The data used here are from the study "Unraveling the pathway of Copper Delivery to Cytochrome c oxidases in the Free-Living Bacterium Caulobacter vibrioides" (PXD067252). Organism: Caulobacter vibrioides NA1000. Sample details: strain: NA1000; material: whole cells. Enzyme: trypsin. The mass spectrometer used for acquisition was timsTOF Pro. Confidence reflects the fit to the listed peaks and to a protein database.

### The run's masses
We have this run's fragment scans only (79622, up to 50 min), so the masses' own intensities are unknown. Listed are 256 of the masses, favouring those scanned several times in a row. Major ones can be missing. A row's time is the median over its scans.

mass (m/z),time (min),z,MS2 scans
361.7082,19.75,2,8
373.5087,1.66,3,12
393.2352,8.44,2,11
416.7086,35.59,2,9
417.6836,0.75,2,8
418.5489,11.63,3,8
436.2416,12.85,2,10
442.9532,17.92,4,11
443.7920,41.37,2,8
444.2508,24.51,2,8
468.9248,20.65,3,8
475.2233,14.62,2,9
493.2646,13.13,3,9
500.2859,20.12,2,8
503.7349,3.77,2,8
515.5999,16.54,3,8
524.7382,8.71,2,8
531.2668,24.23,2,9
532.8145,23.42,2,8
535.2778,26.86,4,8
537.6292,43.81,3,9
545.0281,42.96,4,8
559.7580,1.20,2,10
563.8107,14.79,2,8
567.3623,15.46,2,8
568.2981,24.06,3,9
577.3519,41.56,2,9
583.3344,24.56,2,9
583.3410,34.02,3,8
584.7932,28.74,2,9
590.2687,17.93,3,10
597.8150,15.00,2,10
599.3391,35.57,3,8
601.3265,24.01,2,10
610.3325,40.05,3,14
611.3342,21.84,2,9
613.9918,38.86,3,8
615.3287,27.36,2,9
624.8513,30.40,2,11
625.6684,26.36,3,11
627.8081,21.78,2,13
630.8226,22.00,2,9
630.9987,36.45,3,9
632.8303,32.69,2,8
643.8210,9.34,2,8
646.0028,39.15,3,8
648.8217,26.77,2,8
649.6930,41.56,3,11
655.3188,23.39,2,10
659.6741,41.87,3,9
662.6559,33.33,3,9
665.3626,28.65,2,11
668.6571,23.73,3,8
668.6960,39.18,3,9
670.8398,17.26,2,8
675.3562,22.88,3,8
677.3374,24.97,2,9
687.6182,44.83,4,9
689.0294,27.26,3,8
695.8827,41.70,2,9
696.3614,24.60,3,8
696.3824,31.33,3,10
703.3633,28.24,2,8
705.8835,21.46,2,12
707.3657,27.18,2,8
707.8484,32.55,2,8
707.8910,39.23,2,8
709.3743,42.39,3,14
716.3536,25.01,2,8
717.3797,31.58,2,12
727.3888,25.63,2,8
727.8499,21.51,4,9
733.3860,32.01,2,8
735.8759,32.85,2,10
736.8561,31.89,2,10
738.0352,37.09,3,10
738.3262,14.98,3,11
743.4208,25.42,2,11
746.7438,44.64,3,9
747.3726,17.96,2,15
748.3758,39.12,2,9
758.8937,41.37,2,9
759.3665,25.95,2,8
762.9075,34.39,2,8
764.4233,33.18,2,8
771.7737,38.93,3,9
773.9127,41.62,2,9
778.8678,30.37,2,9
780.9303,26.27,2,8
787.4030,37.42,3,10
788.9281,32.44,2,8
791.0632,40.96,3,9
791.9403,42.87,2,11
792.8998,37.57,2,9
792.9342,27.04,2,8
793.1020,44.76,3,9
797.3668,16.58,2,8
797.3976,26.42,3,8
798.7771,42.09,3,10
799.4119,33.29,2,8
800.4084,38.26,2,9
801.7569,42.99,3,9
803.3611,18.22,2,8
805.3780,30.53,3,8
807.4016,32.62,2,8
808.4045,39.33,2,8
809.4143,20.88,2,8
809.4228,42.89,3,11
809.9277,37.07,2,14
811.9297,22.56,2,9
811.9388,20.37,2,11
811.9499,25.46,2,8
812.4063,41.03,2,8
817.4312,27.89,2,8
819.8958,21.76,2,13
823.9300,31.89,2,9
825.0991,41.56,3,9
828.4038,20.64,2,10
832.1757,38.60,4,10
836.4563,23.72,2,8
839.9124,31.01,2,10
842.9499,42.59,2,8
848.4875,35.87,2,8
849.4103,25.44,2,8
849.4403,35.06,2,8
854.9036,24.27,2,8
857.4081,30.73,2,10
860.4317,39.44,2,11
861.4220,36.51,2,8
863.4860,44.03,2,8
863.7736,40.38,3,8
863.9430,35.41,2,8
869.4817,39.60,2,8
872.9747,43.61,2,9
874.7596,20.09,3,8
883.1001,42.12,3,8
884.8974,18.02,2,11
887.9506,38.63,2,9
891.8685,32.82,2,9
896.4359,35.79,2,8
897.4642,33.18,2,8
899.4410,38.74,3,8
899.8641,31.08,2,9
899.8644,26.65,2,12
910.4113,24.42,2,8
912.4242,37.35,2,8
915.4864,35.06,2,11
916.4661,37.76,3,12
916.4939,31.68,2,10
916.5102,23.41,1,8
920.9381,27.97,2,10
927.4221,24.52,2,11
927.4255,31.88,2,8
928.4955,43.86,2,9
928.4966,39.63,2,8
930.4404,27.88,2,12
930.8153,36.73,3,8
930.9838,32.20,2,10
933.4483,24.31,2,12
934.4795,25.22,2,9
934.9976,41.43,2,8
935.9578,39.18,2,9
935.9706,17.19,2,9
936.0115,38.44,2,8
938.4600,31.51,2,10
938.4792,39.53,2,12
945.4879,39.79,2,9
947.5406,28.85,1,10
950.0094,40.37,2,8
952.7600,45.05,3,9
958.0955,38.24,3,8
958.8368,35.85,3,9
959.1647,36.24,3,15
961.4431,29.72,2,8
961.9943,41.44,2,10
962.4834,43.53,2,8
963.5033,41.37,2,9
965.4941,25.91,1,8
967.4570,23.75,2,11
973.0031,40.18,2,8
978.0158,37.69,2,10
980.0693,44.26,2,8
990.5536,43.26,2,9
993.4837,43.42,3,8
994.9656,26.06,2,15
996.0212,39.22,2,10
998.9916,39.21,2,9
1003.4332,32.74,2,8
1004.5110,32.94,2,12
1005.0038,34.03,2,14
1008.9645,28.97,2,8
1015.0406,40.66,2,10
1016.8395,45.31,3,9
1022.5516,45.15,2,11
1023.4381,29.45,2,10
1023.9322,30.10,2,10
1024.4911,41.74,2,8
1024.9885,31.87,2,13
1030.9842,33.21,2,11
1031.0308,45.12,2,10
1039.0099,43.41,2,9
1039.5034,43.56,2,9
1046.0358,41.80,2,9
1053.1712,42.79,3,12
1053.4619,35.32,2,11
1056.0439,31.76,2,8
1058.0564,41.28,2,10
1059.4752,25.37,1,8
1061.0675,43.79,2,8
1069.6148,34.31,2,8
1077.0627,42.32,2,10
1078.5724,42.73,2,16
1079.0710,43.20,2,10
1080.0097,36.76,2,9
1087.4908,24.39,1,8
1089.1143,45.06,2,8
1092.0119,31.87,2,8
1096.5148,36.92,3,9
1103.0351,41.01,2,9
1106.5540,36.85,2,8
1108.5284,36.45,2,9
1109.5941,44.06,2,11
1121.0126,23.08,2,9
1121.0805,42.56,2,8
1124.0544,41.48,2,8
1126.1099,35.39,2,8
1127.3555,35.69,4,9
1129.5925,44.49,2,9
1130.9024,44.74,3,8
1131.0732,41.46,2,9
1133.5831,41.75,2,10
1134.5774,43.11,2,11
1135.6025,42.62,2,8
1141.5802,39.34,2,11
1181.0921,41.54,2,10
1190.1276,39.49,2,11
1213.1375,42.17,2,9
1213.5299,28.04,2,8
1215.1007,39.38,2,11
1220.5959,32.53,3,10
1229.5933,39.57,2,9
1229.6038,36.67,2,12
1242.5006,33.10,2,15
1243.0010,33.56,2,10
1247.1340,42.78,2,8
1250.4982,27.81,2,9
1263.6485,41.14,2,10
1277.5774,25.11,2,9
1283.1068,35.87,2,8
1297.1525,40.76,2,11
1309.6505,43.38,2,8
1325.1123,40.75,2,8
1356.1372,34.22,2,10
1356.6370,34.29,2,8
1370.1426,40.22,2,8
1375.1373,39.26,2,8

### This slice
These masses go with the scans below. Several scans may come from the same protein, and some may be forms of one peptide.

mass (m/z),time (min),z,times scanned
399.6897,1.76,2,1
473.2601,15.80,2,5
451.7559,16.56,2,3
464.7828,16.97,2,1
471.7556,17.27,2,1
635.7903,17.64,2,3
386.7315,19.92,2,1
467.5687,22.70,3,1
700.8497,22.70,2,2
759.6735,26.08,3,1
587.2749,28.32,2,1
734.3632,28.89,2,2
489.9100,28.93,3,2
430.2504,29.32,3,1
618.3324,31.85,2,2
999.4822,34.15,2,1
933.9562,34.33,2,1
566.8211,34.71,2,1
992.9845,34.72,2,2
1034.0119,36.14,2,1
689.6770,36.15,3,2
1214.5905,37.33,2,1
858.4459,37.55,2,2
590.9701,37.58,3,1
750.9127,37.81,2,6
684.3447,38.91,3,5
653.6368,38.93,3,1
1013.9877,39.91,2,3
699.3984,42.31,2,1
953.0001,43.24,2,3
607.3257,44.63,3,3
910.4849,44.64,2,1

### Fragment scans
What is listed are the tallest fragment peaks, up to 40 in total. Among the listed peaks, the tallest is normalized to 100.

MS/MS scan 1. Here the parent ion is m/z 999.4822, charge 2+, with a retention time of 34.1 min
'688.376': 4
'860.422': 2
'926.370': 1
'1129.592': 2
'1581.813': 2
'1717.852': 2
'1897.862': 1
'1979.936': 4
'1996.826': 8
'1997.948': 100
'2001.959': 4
Peptide call: MDGNHSGGLGLVGDIGGTNAR
Estimated confidence: possible
Protein: Glucokinase (glk, B8GXA8), if the peptide is right
Peak assignments: y7 at 688.376 | y9 at 860.422 | b10 at 926.370 | y12 at 1129.592 | parent at 1997.948

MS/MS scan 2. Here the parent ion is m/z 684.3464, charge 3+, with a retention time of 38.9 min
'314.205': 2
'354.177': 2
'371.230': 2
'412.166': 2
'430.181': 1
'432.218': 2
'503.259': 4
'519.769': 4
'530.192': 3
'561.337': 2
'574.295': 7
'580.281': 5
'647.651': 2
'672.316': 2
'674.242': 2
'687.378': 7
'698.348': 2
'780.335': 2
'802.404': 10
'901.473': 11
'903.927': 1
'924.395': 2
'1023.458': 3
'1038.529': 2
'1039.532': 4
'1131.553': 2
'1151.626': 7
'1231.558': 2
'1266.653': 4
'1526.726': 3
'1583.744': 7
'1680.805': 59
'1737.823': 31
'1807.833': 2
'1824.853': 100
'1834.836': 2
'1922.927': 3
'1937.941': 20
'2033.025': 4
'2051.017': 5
Peptide call: ILSGPGMEDLHVDLAAAEGR
Estimated confidence: confident
Protein: Glucokinase (glk, B8GXA8)
Peak assignments: b3 at 314.205 | b4 at 371.230 | y4 at 432.218 | y5 at 503.259 | y10++ at 519.769 | internal PGMED at 530.192 | y6 at 574.295 | y7 at 687.378 | y13++ at 698.348 | y8 at 802.404 | y9 at 901.473 | y18-H2O++ at 903.927 | y10 at 1038.529 | y11 at 1151.626 | y12 at 1266.653 | y14 at 1526.726 | y15 at 1583.744 | y16 at 1680.805 | y17 at 1737.823 | y18-NH3 at 1807.833 | y18 at 1824.853 | y19 at 1937.941 | parent at 2051.017

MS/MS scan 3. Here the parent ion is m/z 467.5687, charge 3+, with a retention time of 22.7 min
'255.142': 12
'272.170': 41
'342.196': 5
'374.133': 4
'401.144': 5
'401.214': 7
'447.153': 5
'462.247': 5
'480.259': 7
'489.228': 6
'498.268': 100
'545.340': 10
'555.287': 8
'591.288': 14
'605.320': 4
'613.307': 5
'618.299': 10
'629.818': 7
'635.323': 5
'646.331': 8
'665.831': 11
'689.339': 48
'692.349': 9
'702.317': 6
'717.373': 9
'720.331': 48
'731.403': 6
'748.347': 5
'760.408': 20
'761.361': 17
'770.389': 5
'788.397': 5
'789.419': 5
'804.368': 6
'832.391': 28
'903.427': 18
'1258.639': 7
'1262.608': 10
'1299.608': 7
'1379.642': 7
Peptide call: AAGRFEGVDPEPR
Estimated confidence: confident
Protein: 3-mercaptopyruvate sulfurtransferase (CCNA_01492, A0A0H3C879)
Peak assignments: y2-NH3 at 255.142 | y2 at 272.170 | y3 at 401.214 | y4-H2O at 480.259 | y4 at 498.268 | y11++ at 629.818 | b7 at 689.339 | a8 at 760.408 | b8-H2O at 770.389 | b8 at 788.397 | b9 at 903.427 | y11 at 1258.639

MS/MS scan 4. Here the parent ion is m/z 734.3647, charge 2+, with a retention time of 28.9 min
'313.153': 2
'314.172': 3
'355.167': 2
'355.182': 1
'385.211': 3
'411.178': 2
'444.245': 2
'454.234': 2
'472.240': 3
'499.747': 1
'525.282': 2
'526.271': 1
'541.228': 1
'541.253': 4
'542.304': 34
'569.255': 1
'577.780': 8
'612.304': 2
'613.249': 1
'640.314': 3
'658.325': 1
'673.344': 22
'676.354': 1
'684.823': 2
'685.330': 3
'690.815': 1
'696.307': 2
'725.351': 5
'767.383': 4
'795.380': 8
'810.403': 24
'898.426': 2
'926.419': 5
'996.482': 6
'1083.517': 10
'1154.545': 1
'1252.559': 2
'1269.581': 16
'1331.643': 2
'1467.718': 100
Peptide call: VVDASWHMPAAQR
Estimated confidence: confident
Protein: 3-mercaptopyruvate sulfurtransferase (CCNA_01492, A0A0H3C879)
Peak assignments: b3 at 314.172 | b4 at 385.211 | internal SWH at 411.178 | a5 at 444.245 | b5-H2O at 454.234 | b5 at 472.240 | y5-NH3 at 525.282 | y5 at 542.304 | y10++ at 577.780 | b6-H2O at 640.314 | b6 at 658.325 | y6 at 673.344 | y12++ at 684.823 | y12++ 13C at 685.330 | parent-H2O++ at 725.351 | a7 at 767.383 | b7 at 795.380 | y7 at 810.403 | a8 at 898.426 | b8 at 926.419 | y8 at 996.482 | y9 at 1083.517 | y10 at 1154.545 | y11-NH3 at 1252.559 | y11 at 1269.581 | parent at 1467.718

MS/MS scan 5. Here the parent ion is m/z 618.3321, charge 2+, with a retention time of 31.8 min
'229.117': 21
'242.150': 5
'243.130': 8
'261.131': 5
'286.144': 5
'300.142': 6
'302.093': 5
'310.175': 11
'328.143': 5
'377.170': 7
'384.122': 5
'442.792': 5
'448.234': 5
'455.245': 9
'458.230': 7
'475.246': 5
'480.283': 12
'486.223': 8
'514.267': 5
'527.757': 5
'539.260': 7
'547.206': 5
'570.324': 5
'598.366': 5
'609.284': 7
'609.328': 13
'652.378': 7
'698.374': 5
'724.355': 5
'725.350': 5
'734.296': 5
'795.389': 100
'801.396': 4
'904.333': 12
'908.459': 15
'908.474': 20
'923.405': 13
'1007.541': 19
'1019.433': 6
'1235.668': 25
Peptide call: VEVIADEGIYK
Estimated confidence: confident
Protein: TPM domain-containing protein (CC_3457, Q9A2U9)
Peak assignments: b2 at 229.117 | y2 at 310.175 | y4 at 480.283 | y5 at 609.328 | y6 at 724.355 | y7 at 795.389 | y8 at 908.474 | y9 at 1007.541

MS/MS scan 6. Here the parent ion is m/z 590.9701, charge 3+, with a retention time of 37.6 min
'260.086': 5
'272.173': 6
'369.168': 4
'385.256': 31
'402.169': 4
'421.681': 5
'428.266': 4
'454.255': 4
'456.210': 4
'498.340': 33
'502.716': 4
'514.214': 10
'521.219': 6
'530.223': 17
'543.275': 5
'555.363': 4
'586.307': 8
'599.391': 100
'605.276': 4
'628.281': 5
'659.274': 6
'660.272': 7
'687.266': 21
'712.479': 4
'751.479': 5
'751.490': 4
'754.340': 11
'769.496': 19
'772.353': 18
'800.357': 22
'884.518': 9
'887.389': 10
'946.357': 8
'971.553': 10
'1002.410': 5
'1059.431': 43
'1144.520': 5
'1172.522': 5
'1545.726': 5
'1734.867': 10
Peptide call: GDDRNELSDGLTILPR
Estimated confidence: confident
Protein: TPM domain-containing protein (CC_3457, Q9A2U9)
Peak assignments: a3 at 260.086 | y2 at 272.173 | y3 at 385.256 | y4 at 498.340 | b10-H2O++ at 521.219 | b10++ at 530.223 | y5 at 599.391 | b12-H2O++ at 628.281 | a6 at 659.274 | b6 at 687.266 | y6 at 712.479 | y7-H2O at 751.479 | y7 at 769.496 | b7 at 800.357 | y8 at 884.518 | b8 at 887.389 | y9 at 971.553 | b9 at 1002.410 | b10 at 1059.431 | a11 at 1144.520 | b11 at 1172.522

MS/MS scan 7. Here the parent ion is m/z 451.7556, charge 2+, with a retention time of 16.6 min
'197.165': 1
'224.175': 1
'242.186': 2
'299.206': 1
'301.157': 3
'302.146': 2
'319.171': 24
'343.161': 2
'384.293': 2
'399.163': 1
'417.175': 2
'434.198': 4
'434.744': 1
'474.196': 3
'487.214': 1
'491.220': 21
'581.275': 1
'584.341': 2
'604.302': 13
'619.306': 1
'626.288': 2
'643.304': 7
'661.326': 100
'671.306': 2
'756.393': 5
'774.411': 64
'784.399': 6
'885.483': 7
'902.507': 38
Peptide call: KLGLGDGSR
Estimated confidence: confident
Protein: 3-mercaptopyruvate sulfurtransferase (CCNA_01492, A0A0H3C879)
Peak assignments: b2-H2O at 224.175 | b2 at 242.186 | b3 at 299.206 | y3-H2O at 301.157 | y3-NH3 at 302.146 | y3 at 319.171 | internal GLGD at 343.161 | y4-NH3 at 417.175 | y4 at 434.198 | y5-NH3 at 474.196 | y5 at 491.220 | b6 at 584.341 | y6 at 604.302 | y7 at 661.326 | y8-H2O at 756.393 | y8 at 774.411 | parent at 902.507

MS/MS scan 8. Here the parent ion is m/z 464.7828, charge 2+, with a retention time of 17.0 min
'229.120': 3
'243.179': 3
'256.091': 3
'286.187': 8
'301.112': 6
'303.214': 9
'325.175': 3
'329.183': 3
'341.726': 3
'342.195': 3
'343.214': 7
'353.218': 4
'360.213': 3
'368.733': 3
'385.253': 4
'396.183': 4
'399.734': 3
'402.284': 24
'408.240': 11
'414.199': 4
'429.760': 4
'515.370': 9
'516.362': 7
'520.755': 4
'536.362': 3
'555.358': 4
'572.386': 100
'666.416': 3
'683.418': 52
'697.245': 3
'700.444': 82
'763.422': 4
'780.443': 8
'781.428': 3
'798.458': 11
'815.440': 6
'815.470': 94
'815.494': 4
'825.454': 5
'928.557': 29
Peptide call: IDQGIVKR
Estimated confidence: confident
Protein: Transcription antitermination protein NusB (nusB, B8H535)
Peak assignments: b2 at 229.120 | y2-NH3 at 286.187 | internal DQG at 301.112 | y2 at 303.214 | a3 at 329.183 | y3-NH3 at 385.253 | b4-H2O at 396.183 | y7-NH3++ at 399.734 | y3 at 402.284 | y7++ at 408.240 | b4 at 414.199 | y4 at 515.370 | y5-NH3 at 555.358 | y5 at 572.386 | y6-NH3 at 683.418 | y6 at 700.444 | y7-NH3 at 798.458 | y7 at 815.470 | parent at 928.557

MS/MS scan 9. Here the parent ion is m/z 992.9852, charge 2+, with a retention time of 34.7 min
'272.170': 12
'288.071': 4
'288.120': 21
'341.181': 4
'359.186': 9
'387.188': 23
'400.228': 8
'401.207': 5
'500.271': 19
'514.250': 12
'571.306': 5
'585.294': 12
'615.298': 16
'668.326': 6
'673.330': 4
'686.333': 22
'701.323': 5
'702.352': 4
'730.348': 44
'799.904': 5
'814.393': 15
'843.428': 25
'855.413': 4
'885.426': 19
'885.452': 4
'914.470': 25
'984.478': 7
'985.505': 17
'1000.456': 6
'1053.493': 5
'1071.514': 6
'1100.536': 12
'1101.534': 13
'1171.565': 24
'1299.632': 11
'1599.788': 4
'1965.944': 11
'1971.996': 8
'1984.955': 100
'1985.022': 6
Peptide call: TDAVLDAQADAALGSADGAPR
Estimated confidence: confident
Protein: TetR-family transcriptional regulator (CCNA_02691, A0A0H3CAH4)
Peak assignments: y2 at 272.170 | b3 at 288.120 | b4 at 387.188 | y4 at 400.228 | b5 at 500.271 | b6 at 615.298 | b7-H2O at 668.326 | y7 at 673.330 | b7 at 686.333 | y8 at 730.348 | y17++ at 799.904 | b8 at 814.393 | y9 at 843.428 | b9 at 885.426 | y10 at 914.470 | parent-NH3++ at 984.478 | y11 at 985.505 | b10 at 1000.456 | b11-H2O at 1053.493 | b11 at 1071.514 | y12 at 1100.536 | y12 13C at 1101.534 | y13 at 1171.565 | y14 at 1299.632 | parent at 1984.955

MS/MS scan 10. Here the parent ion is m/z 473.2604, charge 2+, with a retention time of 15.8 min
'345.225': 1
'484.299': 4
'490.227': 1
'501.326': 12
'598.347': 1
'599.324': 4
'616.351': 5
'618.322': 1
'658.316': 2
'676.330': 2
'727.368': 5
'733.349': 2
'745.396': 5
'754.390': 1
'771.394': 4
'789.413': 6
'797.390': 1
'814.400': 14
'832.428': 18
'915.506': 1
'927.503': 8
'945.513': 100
Peptide call: ISEDGLRR
Estimated confidence: confident
Protein: Glucokinase (glk, B8GXA8)
Peak assignments: y4-NH3 at 484.299 | y4 at 501.326 | y5-H2O at 598.347 | y5-NH3 at 599.324 | y5 at 616.351 | y6 at 745.396 | b7 at 771.394 | y7 at 832.428 | parent at 945.513

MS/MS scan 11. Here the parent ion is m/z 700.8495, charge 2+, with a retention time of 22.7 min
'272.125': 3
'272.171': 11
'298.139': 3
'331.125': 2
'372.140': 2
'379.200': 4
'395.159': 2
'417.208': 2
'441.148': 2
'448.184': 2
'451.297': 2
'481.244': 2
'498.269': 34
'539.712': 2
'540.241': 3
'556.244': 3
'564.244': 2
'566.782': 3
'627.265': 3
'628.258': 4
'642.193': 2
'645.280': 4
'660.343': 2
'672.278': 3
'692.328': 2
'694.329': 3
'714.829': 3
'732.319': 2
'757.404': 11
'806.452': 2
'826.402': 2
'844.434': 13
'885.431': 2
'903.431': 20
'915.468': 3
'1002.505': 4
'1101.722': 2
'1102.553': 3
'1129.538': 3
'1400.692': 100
The same neutral mass as scan 3, at another charge and at about the same time. The peaks in common include scan 3's b9, y2 and y4.
Peptide call: AAGRFEGVDPEPR
Estimated confidence: possible
Protein: 3-mercaptopyruvate sulfurtransferase (CCNA_01492, A0A0H3C879), if the peptide is right
Peak assignments: internal GVD at 272.125 | y2 at 272.171 | y4-NH3 at 481.244 | y4 at 498.269 | parent-NH3++ at 692.328 | b9-H2O at 885.431 | b9 at 903.431 | b11 at 1129.538 | parent at 1400.692

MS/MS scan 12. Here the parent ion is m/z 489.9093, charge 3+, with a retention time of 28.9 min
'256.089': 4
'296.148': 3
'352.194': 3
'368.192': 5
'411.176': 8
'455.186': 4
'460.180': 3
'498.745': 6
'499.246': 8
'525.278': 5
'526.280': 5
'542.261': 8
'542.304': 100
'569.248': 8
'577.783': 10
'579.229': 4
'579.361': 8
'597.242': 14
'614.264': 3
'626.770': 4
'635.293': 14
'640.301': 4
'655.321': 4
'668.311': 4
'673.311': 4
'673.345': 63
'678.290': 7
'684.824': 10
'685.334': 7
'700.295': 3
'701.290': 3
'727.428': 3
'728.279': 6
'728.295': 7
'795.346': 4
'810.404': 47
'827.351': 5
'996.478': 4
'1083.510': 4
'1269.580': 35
The same neutral mass as scan 4, at another charge and at about the same time. The peaks in common include that scan's y5, y6, y7, y8, y9, y10++, y11 and y12++.
Peptide call: VVDASWHMPAAQR
Estimated confidence: confident
Protein: 3-mercaptopyruvate sulfurtransferase (CCNA_01492, A0A0H3C879)
Peak assignments: internal PAAQ at 368.192 | internal SWH at 411.176 | internal WHM at 455.186 | internal DASW at 460.180 | y8++ at 498.745 | y5-NH3 at 525.278 | y9++ at 542.261 | y5 at 542.304 | y10++ at 577.783 | y11++ at 635.293 | y6 at 673.345 | y12++ at 684.824 | y7 at 810.404 | y8 at 996.478 | y9 at 1083.510 | y11 at 1269.580

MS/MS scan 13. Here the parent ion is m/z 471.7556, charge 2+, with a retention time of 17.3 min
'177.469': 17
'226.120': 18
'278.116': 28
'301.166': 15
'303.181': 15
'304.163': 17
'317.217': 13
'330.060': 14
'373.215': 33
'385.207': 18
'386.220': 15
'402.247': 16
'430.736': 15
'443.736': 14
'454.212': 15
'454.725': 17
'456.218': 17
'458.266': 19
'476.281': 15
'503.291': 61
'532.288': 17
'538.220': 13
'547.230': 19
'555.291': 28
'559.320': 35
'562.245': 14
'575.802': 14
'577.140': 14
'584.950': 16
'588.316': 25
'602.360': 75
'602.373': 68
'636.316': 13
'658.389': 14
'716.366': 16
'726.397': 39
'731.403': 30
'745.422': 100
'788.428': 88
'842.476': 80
Peptide call: GPGEVTVQR
Estimated confidence: confident
Protein: PDZ domain trypsin-like serine protease (CCNA_03396, A0A0H3CET4)
Peak assignments: y2 at 303.181 | y3 at 402.247 | y4 at 503.291 | y5 at 602.360 | y6 at 731.403 | y7 at 788.428

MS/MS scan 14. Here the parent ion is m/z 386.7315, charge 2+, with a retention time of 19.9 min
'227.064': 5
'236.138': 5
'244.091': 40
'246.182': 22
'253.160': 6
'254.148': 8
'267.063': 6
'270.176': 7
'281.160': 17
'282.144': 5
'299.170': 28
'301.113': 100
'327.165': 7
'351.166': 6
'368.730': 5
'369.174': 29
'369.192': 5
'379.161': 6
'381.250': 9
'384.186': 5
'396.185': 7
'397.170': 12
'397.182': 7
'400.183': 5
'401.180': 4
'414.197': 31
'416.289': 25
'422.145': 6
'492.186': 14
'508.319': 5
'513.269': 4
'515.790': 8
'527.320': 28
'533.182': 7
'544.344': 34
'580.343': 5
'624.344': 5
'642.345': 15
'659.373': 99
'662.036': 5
Compared with scan 8, this peptide measures about 156.10 Da lighter. Shared peaks include scan 8's b4. Moved by the same mass: that scan's y3 to 246.182 (y2 here), y5 to 416.289 (y4 here), y6 to 544.344 (y5 here), y7 to 659.373 (y6 here).
Peptide call: IDQGIVK
Estimated confidence: confident
Protein: Transcription antitermination protein NusB (nusB, B8H535)
Peak assignments: internal DQ at 244.091 | y2 at 246.182 | internal QGI at 299.170 | internal DQG at 301.113 | b4-H2O at 396.185 | b4-NH3 at 397.170 | b4 at 414.197 | y4 at 416.289 | y5-NH3 at 527.320 | y5 at 544.344 | y6-NH3 at 642.345 | y6 at 659.373

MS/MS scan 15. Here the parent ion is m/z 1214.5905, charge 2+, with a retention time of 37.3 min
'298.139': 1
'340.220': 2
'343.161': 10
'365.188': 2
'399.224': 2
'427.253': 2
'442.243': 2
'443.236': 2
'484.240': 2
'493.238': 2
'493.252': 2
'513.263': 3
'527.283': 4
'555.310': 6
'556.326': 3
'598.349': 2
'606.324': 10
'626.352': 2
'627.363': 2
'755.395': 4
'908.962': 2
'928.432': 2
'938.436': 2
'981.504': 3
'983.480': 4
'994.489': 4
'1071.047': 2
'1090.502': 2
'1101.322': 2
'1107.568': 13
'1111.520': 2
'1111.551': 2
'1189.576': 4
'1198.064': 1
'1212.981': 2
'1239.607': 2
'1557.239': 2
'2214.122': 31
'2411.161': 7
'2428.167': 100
Peptide call: VQDVLAEDGYVQQDYVIQM(ox)AK
Estimated confidence: confident
Protein: Methyltransferase (CCNA_02339, A0A0H3C9K3)
Peak assignments: b3 at 343.161 | y3 at 365.188 | internal DVLA at 399.224 | y4 at 493.238 | b5 at 555.310 | y5 at 606.324 | b6 at 626.352 | b7 at 755.395 | y16-H2O++ at 928.432 | y8 at 983.480 | b10 at 1090.502 | y9 at 1111.551 | b11 at 1189.576 | y10 at 1239.607 | parent at 2428.167

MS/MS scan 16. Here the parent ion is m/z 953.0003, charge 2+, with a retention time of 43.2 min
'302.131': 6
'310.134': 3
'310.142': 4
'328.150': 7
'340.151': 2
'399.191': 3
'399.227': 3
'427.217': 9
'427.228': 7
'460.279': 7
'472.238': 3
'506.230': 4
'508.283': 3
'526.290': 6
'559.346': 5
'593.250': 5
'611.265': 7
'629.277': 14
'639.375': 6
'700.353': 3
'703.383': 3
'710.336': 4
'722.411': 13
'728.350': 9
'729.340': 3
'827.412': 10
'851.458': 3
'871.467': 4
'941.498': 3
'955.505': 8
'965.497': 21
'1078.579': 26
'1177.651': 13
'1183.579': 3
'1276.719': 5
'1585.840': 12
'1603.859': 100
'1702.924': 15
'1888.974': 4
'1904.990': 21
Peptide call: SDVPTEVVINEYVEIAK
Estimated confidence: confident
Protein: Transcription antitermination protein NusB (nusB, B8H535)
Peak assignments: b3 at 302.131 | internal PTE-H2O at 310.142 | internal PTE at 328.150 | b4 at 399.191 | internal VPTE at 427.217 | y4 at 460.279 | internal PTEVV at 526.290 | y5 at 559.346 | b6-H2O at 611.265 | b6 at 629.277 | internal PTEVVI at 639.375 | a7 at 700.353 | y12++ at 703.383 | b7-H2O at 710.336 | y6 at 722.411 | b7 at 728.350 | b8 at 827.412 | y7 at 851.458 | y8 at 965.497 | y9 at 1078.579 | y10 at 1177.651 | b11 at 1183.579 | y11 at 1276.719 | y14-H2O at 1585.840 | y14 at 1603.859 | y15 at 1702.924 | parent at 1904.990

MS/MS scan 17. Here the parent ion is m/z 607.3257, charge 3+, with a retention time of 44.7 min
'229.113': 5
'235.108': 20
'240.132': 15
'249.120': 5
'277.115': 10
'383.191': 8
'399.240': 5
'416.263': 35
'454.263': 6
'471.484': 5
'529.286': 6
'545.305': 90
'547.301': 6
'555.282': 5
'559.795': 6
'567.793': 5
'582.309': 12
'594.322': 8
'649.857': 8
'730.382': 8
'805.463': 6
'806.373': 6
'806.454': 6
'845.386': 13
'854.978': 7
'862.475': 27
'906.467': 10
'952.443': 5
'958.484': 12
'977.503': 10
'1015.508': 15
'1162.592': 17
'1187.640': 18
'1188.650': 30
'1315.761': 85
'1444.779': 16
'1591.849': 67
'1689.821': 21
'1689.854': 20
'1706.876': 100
Peptide call: IDFEKPLDGFLELQR
Estimated confidence: confident
Protein: TetR-family transcriptional regulator (CCNA_02691, A0A0H3CAH4)
Peak assignments: internal PLDG at 383.191 | y3-NH3 at 399.240 | y3 at 416.263 | internal KPLD at 454.263 | y4 at 545.305 | y10++ at 594.322 | y11-NH3++ at 649.857 | b6 at 730.382 | y6 at 805.463 | y7 at 862.475 | b8 at 958.484 | y8 at 977.503 | b9 at 1015.508 | b10 at 1162.592 | y10 at 1187.640 | y11 at 1315.761 | y12 at 1444.779 | y13 at 1591.849 | y14-NH3 at 1689.854 | y14 at 1706.876

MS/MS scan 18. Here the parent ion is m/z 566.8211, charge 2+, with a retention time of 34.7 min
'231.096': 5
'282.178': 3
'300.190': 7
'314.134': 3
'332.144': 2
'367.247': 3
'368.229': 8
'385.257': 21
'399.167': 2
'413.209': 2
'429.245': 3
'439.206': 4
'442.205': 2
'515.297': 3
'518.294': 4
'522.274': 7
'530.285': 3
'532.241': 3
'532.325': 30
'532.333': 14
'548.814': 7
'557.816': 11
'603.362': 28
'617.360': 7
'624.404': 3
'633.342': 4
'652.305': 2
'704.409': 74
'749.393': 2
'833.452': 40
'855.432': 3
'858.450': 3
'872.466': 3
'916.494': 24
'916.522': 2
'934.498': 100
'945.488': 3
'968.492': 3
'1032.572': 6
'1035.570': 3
Peptide call: VVTETAFPLR
Estimated confidence: confident
Protein: TetR-family transcriptional regulator (CCNA_02691, A0A0H3CAH4)
Peak assignments: internal TE at 231.096 | b3-H2O at 282.178 | b3 at 300.190 | internal TET-H2O at 314.134 | internal TET at 332.144 | y3-H2O at 367.247 | y3-NH3 at 368.229 | y3 at 385.257 | y4-NH3 at 515.297 | b5 at 530.285 | y4 at 532.325 | parent-H2O++ at 557.816 | y5 at 603.362 | y6 at 704.409 | y7 at 833.452 | y8-H2O at 916.494 | y8 at 934.498

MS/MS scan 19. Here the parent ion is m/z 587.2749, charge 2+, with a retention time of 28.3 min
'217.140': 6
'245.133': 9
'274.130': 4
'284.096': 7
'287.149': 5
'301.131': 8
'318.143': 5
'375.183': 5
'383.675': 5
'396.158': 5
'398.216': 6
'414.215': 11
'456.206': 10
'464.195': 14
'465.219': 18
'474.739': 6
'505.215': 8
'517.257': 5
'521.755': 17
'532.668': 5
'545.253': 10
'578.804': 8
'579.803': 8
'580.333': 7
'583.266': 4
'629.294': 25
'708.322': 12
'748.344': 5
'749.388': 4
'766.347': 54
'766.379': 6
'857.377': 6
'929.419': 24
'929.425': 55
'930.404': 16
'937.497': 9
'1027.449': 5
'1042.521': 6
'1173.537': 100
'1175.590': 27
Peptide call: MLYHYFGDK
Estimated confidence: confident
Protein: TetR-family transcriptional regulator (CCNA_02691, A0A0H3CAH4)
Peak assignments: a2 at 217.140 | b2 at 245.133 | y6++ at 383.675 | internal LYH at 414.215 | y7-H2O++ at 456.206 | internal YHY at 464.195 | y7++ at 465.219 | b8-H2O++ at 505.215 | a4 at 517.257 | y8++ at 521.755 | b4 at 545.253 | y5 at 629.294 | b5 at 708.322 | y6-H2O at 748.344 | y6 at 766.347 | y7 at 929.419 | b8 at 1027.449 | parent at 1173.537

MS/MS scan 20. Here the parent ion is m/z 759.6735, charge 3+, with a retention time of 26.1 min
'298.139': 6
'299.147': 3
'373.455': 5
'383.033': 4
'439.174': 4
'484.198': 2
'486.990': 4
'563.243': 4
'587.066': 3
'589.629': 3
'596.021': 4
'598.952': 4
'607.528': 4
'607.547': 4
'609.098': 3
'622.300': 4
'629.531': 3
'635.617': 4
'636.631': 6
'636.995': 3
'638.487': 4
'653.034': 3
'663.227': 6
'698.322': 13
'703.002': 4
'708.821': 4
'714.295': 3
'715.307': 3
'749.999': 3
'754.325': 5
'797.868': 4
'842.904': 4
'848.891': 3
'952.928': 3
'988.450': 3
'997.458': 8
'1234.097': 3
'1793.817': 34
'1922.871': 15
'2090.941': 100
Peptide call: GEPAEPGFDHSKYDAIGESDR
Estimated confidence: probable
Protein: Methyltransferase (CCNA_02339, A0A0H3C9K3)
Peak assignments: internal EPA at 298.139 | b5 at 484.198 | y5 at 563.243 | y15++ at 848.891 | y17-H2O++ at 952.928 | y18-H2O++ at 988.450 | y18++ at 997.458 | y16 at 1793.817 | y17 at 1922.871 | y19 at 2090.941

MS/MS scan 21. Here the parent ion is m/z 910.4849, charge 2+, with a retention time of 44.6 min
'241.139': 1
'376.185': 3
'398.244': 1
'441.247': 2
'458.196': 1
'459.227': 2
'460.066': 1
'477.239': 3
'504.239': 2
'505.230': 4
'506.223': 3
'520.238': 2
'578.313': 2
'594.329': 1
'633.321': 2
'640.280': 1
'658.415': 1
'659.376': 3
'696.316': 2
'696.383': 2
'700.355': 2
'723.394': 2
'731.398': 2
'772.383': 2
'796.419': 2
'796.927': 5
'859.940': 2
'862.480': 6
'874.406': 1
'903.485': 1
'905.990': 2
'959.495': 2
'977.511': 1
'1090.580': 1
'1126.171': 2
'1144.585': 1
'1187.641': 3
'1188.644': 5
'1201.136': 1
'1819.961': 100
Same neutral mass as scan 17, at another charge and at about the same time. The peaks in common include that scan's y7, y8, y10 and y10++.
Peptide call: IDFEKPLDGFLELQR
Estimated confidence: probable
Protein: TetR-family transcriptional regulator (CCNA_02691, A0A0H3CAH4)
Peak assignments: b3 at 376.185 | b4 at 505.230 | y10++ at 594.329 | b5 at 633.321 | y13++ at 796.419 | y7 at 862.480 | y8-H2O at 959.495 | y8 at 977.511 | y9 at 1090.580 | b10-H2O at 1144.585 | y10 at 1187.641 | parent at 1819.961

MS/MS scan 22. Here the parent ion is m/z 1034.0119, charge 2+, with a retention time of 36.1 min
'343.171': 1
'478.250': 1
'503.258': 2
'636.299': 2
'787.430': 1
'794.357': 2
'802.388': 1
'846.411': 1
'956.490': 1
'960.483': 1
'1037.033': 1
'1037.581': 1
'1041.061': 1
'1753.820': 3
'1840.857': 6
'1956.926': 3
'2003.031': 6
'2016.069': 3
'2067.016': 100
Against scan 2, this peptide measures about 15.99 Da heavier. The peaks in common include that scan's y5. Shifted by that mass: that scan's y17 to 1753.820, y18 to 1840.857.
Peptide call: ILSGPGM(ox)EDLHVDLAAAEGR
Estimated confidence: possible
Protein: Glucokinase (glk, B8GXA8), if the peptide is right
Peak assignments: y3-H2O at 343.171 | y5 at 503.258 | y17 at 1753.820 | y18 at 1840.857 | parent at 2067.016

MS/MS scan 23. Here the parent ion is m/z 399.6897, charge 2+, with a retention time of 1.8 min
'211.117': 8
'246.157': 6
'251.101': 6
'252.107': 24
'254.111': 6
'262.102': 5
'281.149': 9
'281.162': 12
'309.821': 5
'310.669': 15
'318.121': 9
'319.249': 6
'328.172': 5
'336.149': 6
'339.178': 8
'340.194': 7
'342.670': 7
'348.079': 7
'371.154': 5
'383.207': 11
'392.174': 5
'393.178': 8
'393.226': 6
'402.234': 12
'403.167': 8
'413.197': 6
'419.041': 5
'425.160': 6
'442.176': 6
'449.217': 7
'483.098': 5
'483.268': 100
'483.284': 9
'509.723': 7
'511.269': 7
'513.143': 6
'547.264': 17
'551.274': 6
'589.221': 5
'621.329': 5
Peptide call: GGHM(ox)PGAR
Estimated confidence: probable
Protein: 3-mercaptopyruvate sulfurtransferase (CCNA_01492, A0A0H3C879)
Peak assignments: y2 at 246.157 | b3 at 252.107 | y6-CH4SO++ at 310.669 | y6++ at 342.670 | y4-NH3 at 383.207 | y5-CH4SO at 483.268 | y5 at 547.264

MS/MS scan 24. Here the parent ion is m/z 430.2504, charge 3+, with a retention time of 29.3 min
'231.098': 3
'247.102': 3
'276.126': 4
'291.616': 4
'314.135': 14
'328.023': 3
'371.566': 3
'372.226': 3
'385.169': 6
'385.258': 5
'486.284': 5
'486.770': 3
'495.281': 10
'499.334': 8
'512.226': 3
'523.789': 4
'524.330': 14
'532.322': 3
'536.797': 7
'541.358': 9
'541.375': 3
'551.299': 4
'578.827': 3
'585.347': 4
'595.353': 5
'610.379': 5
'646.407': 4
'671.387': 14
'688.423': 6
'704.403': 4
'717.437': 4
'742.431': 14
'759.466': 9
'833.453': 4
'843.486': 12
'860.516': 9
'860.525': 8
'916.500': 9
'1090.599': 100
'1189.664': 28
Compared with scan 18, the neutral mass is about 156.10 Da heavier. Shifted by that mass: that scan's y3 to 541.358 (y4 here), y4 to 688.423 (y5 here), y5 to 759.466 (y6 here), y6 to 860.516 (y7 here), y8 to 1090.599 (y9 here).
Peptide call: VVTETAFPLRR
Estimated confidence: confident
Protein: TetR-family transcriptional regulator (CCNA_02691, A0A0H3CAH4)
Peak assignments: internal TE at 231.098 | y8-H2O++ at 486.284 | y8-NH3++ at 486.770 | y8++ at 495.281 | y4-NH3 at 524.330 | y9-H2O++ at 536.797 | y4 at 541.358 | y5-NH3 at 671.387 | y5 at 688.423 | y6-NH3 at 742.431 | y6 at 759.466 | y7-NH3 at 843.486 | y7 at 860.516 | y9 at 1090.599 | y10 at 1189.664

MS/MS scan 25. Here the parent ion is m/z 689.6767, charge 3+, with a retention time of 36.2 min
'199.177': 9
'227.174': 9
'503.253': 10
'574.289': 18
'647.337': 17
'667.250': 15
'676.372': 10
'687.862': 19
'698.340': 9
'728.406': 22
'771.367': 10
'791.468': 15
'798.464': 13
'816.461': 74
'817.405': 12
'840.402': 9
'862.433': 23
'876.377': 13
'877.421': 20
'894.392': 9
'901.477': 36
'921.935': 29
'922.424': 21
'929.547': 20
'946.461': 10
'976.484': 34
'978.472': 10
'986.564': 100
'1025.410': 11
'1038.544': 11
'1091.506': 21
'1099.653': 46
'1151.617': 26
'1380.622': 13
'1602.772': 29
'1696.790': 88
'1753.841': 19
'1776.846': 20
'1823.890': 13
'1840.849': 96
Relative to scan 2, this peptide measures about 15.99 Da heavier. The peaks in common include scan 2's y5, y6, y9, y10, y11 and y13++. Shifted by that mass: that scan's y16 to 1696.790, y17 to 1753.841, y18 to 1840.849.
Peptide call: ILSGPGM(ox)EDLHVDLAAAEGR
Estimated confidence: confident
Protein: Glucokinase (glk, B8GXA8)
Peak assignments: a2 at 199.177 | b2 at 227.174 | y5 at 503.253 | y6 at 574.289 | y13++ at 698.340 | y16-NH3++ at 840.402 | y17++ at 877.421 | y9 at 901.477 | y10 at 1038.544 | y11 at 1151.617 | b13 at 1380.622 | y16 at 1696.790 | y17 at 1753.841 | y18-CH4SO at 1776.846 | y18 at 1840.849

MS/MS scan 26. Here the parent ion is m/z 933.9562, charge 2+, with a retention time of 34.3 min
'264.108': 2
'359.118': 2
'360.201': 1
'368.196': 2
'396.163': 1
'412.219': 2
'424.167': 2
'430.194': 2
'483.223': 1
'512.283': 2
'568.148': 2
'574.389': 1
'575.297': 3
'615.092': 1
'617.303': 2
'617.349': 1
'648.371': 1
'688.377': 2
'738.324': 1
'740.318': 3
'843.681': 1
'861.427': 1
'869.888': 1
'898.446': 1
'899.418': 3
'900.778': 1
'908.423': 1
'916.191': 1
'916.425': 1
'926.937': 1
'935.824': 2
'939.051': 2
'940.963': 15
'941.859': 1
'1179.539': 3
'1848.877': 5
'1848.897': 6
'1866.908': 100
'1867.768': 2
Peptide call: DGNHSGGLGLVGDIGGTNAR
Estimated confidence: probable
Protein: Glucokinase (glk, B8GXA8)
Peak assignments: y3 at 360.201 | a4 at 396.163 | b4 at 424.167 | y6 at 575.297 | y7 at 688.377 | b8 at 738.324 | b10 at 908.423 | b13 at 1179.539 | parent at 1866.908

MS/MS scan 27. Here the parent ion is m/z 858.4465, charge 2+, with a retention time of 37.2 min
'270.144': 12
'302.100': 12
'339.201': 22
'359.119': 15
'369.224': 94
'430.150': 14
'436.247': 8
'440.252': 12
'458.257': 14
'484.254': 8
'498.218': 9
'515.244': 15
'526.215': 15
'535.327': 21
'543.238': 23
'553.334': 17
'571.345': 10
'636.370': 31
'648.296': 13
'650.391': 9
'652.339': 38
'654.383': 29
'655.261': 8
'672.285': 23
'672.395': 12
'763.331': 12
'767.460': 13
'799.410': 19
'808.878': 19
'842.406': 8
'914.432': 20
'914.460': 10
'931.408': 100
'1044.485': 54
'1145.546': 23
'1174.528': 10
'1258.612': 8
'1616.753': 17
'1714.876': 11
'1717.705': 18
Peptide call: AVSVTITLPADADGETR
Estimated confidence: probable
Protein: PDZ domain trypsin-like serine protease (CCNA_03396, A0A0H3CET4)
Peak assignments: b4-H2O at 339.201 | internal DADG at 359.119 | b5-H2O at 440.252 | b5 at 458.257 | b6-H2O at 553.334 | b6 at 571.345 | y6 at 648.296 | b7-H2O at 654.383 | b7 at 672.395 | y7 at 763.331 | b8-H2O at 767.460 | y9 at 931.408 | y10 at 1044.485 | y11 at 1145.546 | y12 at 1258.612
Further peaks fit a co-eluting peptide: ADDQLEMDFPADPPR, charge 2, m/z 858.88; its peaks: b3 at 302.100 | y3 at 369.224 | y4 at 484.254 | b5 at 543.238 | y6 at 652.339 | b6 at 672.285 | y7 at 799.410 | y8 at 914.432

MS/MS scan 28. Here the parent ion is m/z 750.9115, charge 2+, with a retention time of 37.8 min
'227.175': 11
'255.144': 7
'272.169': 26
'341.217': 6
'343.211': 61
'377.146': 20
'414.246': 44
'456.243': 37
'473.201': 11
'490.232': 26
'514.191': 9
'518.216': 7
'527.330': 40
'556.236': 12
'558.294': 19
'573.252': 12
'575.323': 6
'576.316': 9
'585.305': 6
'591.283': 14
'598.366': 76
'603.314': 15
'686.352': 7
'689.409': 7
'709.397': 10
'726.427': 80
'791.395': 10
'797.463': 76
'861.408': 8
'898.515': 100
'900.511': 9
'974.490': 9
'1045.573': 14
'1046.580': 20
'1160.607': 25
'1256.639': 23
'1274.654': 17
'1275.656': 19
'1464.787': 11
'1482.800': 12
Peptide call: LINDFTAQALAAPR
Estimated confidence: confident
Protein: Glucokinase (glk, B8GXA8)
Peak assignments: b2 at 227.175 | y2-NH3 at 255.144 | y2 at 272.169 | b3 at 341.217 | y3 at 343.211 | internal NDF at 377.146 | y4 at 414.246 | b4 at 456.243 | internal INDF at 490.232 | y5 at 527.330 | b5-H2O at 585.305 | y6 at 598.366 | b5 at 603.314 | b6-H2O at 686.352 | y7-NH3 at 709.397 | y7 at 726.427 | y8 at 797.463 | y9 at 898.515 | b9 at 974.490 | y10 at 1045.573 | y11 at 1160.607 | y12-H2O at 1256.639 | y12 at 1274.654 | y12 13C at 1275.656

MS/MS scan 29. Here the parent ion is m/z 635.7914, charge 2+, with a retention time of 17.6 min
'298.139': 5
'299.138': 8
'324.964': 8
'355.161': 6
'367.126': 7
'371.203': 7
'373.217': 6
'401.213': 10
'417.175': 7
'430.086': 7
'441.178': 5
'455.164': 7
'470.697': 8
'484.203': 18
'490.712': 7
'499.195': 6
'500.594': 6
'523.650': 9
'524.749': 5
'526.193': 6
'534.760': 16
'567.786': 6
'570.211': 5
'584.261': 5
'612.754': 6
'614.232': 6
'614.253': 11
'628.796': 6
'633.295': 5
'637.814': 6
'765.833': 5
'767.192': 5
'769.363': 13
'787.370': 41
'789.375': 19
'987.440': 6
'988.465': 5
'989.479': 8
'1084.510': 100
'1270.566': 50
Relative to scan 20, this peptide measures about 1006.43 Da lighter. The peaks in common include scan 20's b5. Shifted by that mass: scan 20's y16 to 787.370 (y7 here), y19 to 1084.510 (y10 here).
Peptide call: GEPAEPGFDHSK
Estimated confidence: confident
Protein: Methyltransferase (CCNA_02339, A0A0H3C9K3)
Peak assignments: internal EPA at 298.139 | b4 at 355.161 | y3 at 371.203 | internal PGFD at 417.175 | b5 at 484.203 | y5 at 633.295 | y7-H2O at 769.363 | y7 at 787.370 | y9 at 987.440 | y10 at 1084.510 | parent at 1270.566

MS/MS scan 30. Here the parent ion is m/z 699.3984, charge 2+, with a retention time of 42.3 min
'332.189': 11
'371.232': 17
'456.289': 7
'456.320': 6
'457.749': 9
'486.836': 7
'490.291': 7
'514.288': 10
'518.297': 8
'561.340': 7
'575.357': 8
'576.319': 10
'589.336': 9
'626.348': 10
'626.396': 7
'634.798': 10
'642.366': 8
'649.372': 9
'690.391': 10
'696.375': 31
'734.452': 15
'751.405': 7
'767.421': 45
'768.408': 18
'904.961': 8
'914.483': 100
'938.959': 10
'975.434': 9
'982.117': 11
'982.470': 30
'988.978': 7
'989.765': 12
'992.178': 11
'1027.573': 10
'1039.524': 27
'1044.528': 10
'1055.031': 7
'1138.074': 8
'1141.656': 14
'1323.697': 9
Peptide call: TGVLIFAALAEHR
Estimated confidence: probable
Protein: TPM domain-containing protein (CC_3457, Q9A2U9)
Peak assignments: b4 at 371.232 | y8++ at 457.749 | y9++ at 514.288 | parent-H2O++ at 690.391 | y6 at 696.375 | y7 at 767.421 | y8 at 914.483 | y9 at 1027.573

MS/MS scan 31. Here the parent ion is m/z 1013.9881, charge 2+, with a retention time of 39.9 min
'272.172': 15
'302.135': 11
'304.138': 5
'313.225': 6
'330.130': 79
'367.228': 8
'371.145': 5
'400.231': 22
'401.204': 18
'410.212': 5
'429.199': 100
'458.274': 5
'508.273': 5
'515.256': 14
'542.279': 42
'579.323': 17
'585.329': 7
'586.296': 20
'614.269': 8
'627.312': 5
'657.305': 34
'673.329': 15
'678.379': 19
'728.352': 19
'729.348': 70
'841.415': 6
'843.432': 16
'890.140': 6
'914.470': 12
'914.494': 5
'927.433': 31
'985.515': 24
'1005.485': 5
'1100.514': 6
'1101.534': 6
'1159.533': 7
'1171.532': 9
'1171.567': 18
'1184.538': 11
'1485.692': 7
Relative to scan 9, this peptide measures about 42.01 Da heavier. Shared peaks include scan 9's y2, y4, y7, y9, y10, y11, y12 and y13. Shifted by that mass: that scan's b3 to 330.130, b4 to 429.199, b5 to 542.279, b6 to 657.305, b7 to 728.352.
Peptide call: (ac)-TDAVLDAQADAALGSADGAPR
Estimated confidence: confident
Protein: TetR-family transcriptional regulator (CCNA_02691, A0A0H3CAH4)
Peak assignments: y2 at 272.172 | a3 at 302.135 | b3 at 330.130 | y4 at 400.231 | a4 at 401.204 | b4 at 429.199 | y5 at 515.256 | b5 at 542.279 | y6 at 586.296 | b6 at 657.305 | y7 at 673.329 | b7 at 728.352 | y9 at 843.432 | y10 at 914.470 | b9 at 927.433 | y11 at 985.515 | parent-NH3++ at 1005.485 | y12 at 1100.514 | y13 at 1171.567 | b12 at 1184.538 | y16 at 1485.692

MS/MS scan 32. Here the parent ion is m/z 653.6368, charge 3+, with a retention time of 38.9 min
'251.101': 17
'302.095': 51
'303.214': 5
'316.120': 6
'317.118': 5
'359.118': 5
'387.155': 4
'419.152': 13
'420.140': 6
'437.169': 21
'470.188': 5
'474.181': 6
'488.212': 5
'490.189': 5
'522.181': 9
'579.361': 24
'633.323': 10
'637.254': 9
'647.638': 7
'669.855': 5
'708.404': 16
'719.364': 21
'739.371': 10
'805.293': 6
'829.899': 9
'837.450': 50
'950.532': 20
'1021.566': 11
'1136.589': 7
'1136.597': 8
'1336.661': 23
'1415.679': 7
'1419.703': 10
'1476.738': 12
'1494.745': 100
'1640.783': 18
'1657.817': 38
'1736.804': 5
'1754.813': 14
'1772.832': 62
Peptide call: GEDYGTAEDAIEEYLRK
Estimated confidence: confident
Protein: Glucokinase (glk, B8GXA8)
Peak assignments: b3 at 302.095 | y2 at 303.214 | internal DYGT at 437.169 | b5 at 522.181 | y4 at 579.361 | y10++ at 633.323 | parent-H2O+++ at 647.638 | y5 at 708.404 | y12++ at 719.364 | b8-H2O at 805.293 | y6 at 837.450 | y7 at 950.532 | y8 at 1021.566 | y9 at 1136.597 | y12-H2O at 1419.703 | y13-H2O at 1476.738 | y13 at 1494.745 | y14-NH3 at 1640.783 | y14 at 1657.817 | y15-H2O at 1754.813 | y15 at 1772.832

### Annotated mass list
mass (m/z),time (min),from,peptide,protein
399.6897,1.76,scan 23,GGHM(ox)PGAR,3-mercaptopyruvate sulfurtransferase (A0A0H3C879)
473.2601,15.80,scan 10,ISEDGLRR,glk
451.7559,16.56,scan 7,KLGLGDGSR,3-mercaptopyruvate sulfurtransferase (A0A0H3C879)
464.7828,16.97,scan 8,IDQGIVKR,nusB
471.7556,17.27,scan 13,GPGEVTVQR,PDZ domain trypsin-like serine protease (A0A0H3CET4)
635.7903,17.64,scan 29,GEPAEPGFDHSK,Methyltransferase (A0A0H3C9K3)
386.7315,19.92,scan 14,IDQGIVK,nusB
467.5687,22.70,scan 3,AAGRFEGVDPEPR,3-mercaptopyruvate sulfurtransferase (A0A0H3C879)
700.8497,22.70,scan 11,AAGRFEGVDPEPR (uncertain),"3-mercaptopyruvate sulfurtransferase (A0A0H3C879), if the peptide is right"
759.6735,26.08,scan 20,GEPAEPGFDHSKYDAIGESDR,Methyltransferase (A0A0H3C9K3)
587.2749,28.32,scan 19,MLYHYFGDK,TetR-family transcriptional regulator (A0A0H3CAH4)
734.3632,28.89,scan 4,VVDASWHMPAAQR,3-mercaptopyruvate sulfurtransferase (A0A0H3C879)
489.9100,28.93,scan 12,VVDASWHMPAAQR,3-mercaptopyruvate sulfurtransferase (A0A0H3C879)
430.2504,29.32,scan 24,VVTETAFPLRR,TetR-family transcriptional regulator (A0A0H3CAH4)
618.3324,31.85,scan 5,VEVIADEGIYK,TPM domain-containing protein (Q9A2U9)
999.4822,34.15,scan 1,MDGNHSGGLGLVGDIGGTNAR (uncertain),"glk, if the peptide is right"
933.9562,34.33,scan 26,DGNHSGGLGLVGDIGGTNAR,glk
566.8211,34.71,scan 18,VVTETAFPLR,TetR-family transcriptional regulator (A0A0H3CAH4)
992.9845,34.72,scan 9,TDAVLDAQADAALGSADGAPR,TetR-family transcriptional regulator (A0A0H3CAH4)
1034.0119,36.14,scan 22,ILSGPGM(ox)EDLHVDLAAAEGR (uncertain),"glk, if the peptide is right"
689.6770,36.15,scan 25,ILSGPGM(ox)EDLHVDLAAAEGR,glk
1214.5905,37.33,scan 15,VQDVLAEDGYVQQDYVIQM(ox)AK,Methyltransferase (A0A0H3C9K3)
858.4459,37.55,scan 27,AVSVTITLPADADGETR,PDZ domain trypsin-like serine protease (A0A0H3CET4)
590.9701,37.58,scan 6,GDDRNELSDGLTILPR,TPM domain-containing protein (Q9A2U9)
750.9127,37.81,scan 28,LINDFTAQALAAPR,glk
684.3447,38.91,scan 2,ILSGPGMEDLHVDLAAAEGR,glk
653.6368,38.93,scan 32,GEDYGTAEDAIEEYLRK,glk
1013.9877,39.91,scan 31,(ac)-TDAVLDAQADAALGSADGAPR,TetR-family transcriptional regulator (A0A0H3CAH4)
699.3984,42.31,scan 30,TGVLIFAALAEHR,TPM domain-containing protein (Q9A2U9)
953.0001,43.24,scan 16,SDVPTEVVINEYVEIAK,nusB
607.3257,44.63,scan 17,IDFEKPLDGFLELQR,TetR-family transcriptional regulator (A0A0H3CAH4)
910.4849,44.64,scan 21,IDFEKPLDGFLELQR,TetR-family transcriptional regulator (A0A0H3CAH4)

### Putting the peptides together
- Scans 2, 10, 25, 26, 28 and 32: 5 peptides of Glucokinase (glk, B8GXA8). These scans cover residues 2-21, 42-58, 89-96, 105-118 and 199-218 of its 331 residues. Scans 1 and 22 may belong here too.
- Scans 3, 4, 7, 12 and 23: 4 peptides of 3-mercaptopyruvate sulfurtransferase (CCNA_01492, A0A0H3C879). These scans cover residues 25-37, 82-90, 177-189 and 194-201 of its 285 residues. Scan 11 may belong here too.
- Scans 5, 6 and 30: 3 peptides of TPM domain-containing protein (CC_3457, Q9A2U9). These scans cover residues 170-193 and 239-254 of its 255 residues.
- Scans 8, 14 and 16: 3 peptides of Transcription antitermination protein NusB (nusB, B8H535). These scans cover residues 73-80 and 109-125 of its 149 residues.
- Scans 9, 17, 18, 19, 21, 24 and 31: 5 peptides of TetR-family transcriptional regulator (CCNA_02691, A0A0H3CAH4). These scans cover residues 2-22, 64-72, 96-110 and 142-152 of its 230 residues.
- Scans 13 and 27: 2 peptides of PDZ domain trypsin-like serine protease (CCNA_03396, A0A0H3CET4). These scans cover residues 48-64 and 545-553 of its 574 residues.
- Scans 15, 20 and 29: 3 peptides of Methyltransferase (CCNA_02339, A0A0H3C9K3). These scans cover residues 210-230 and 269-289 of its 298 residues.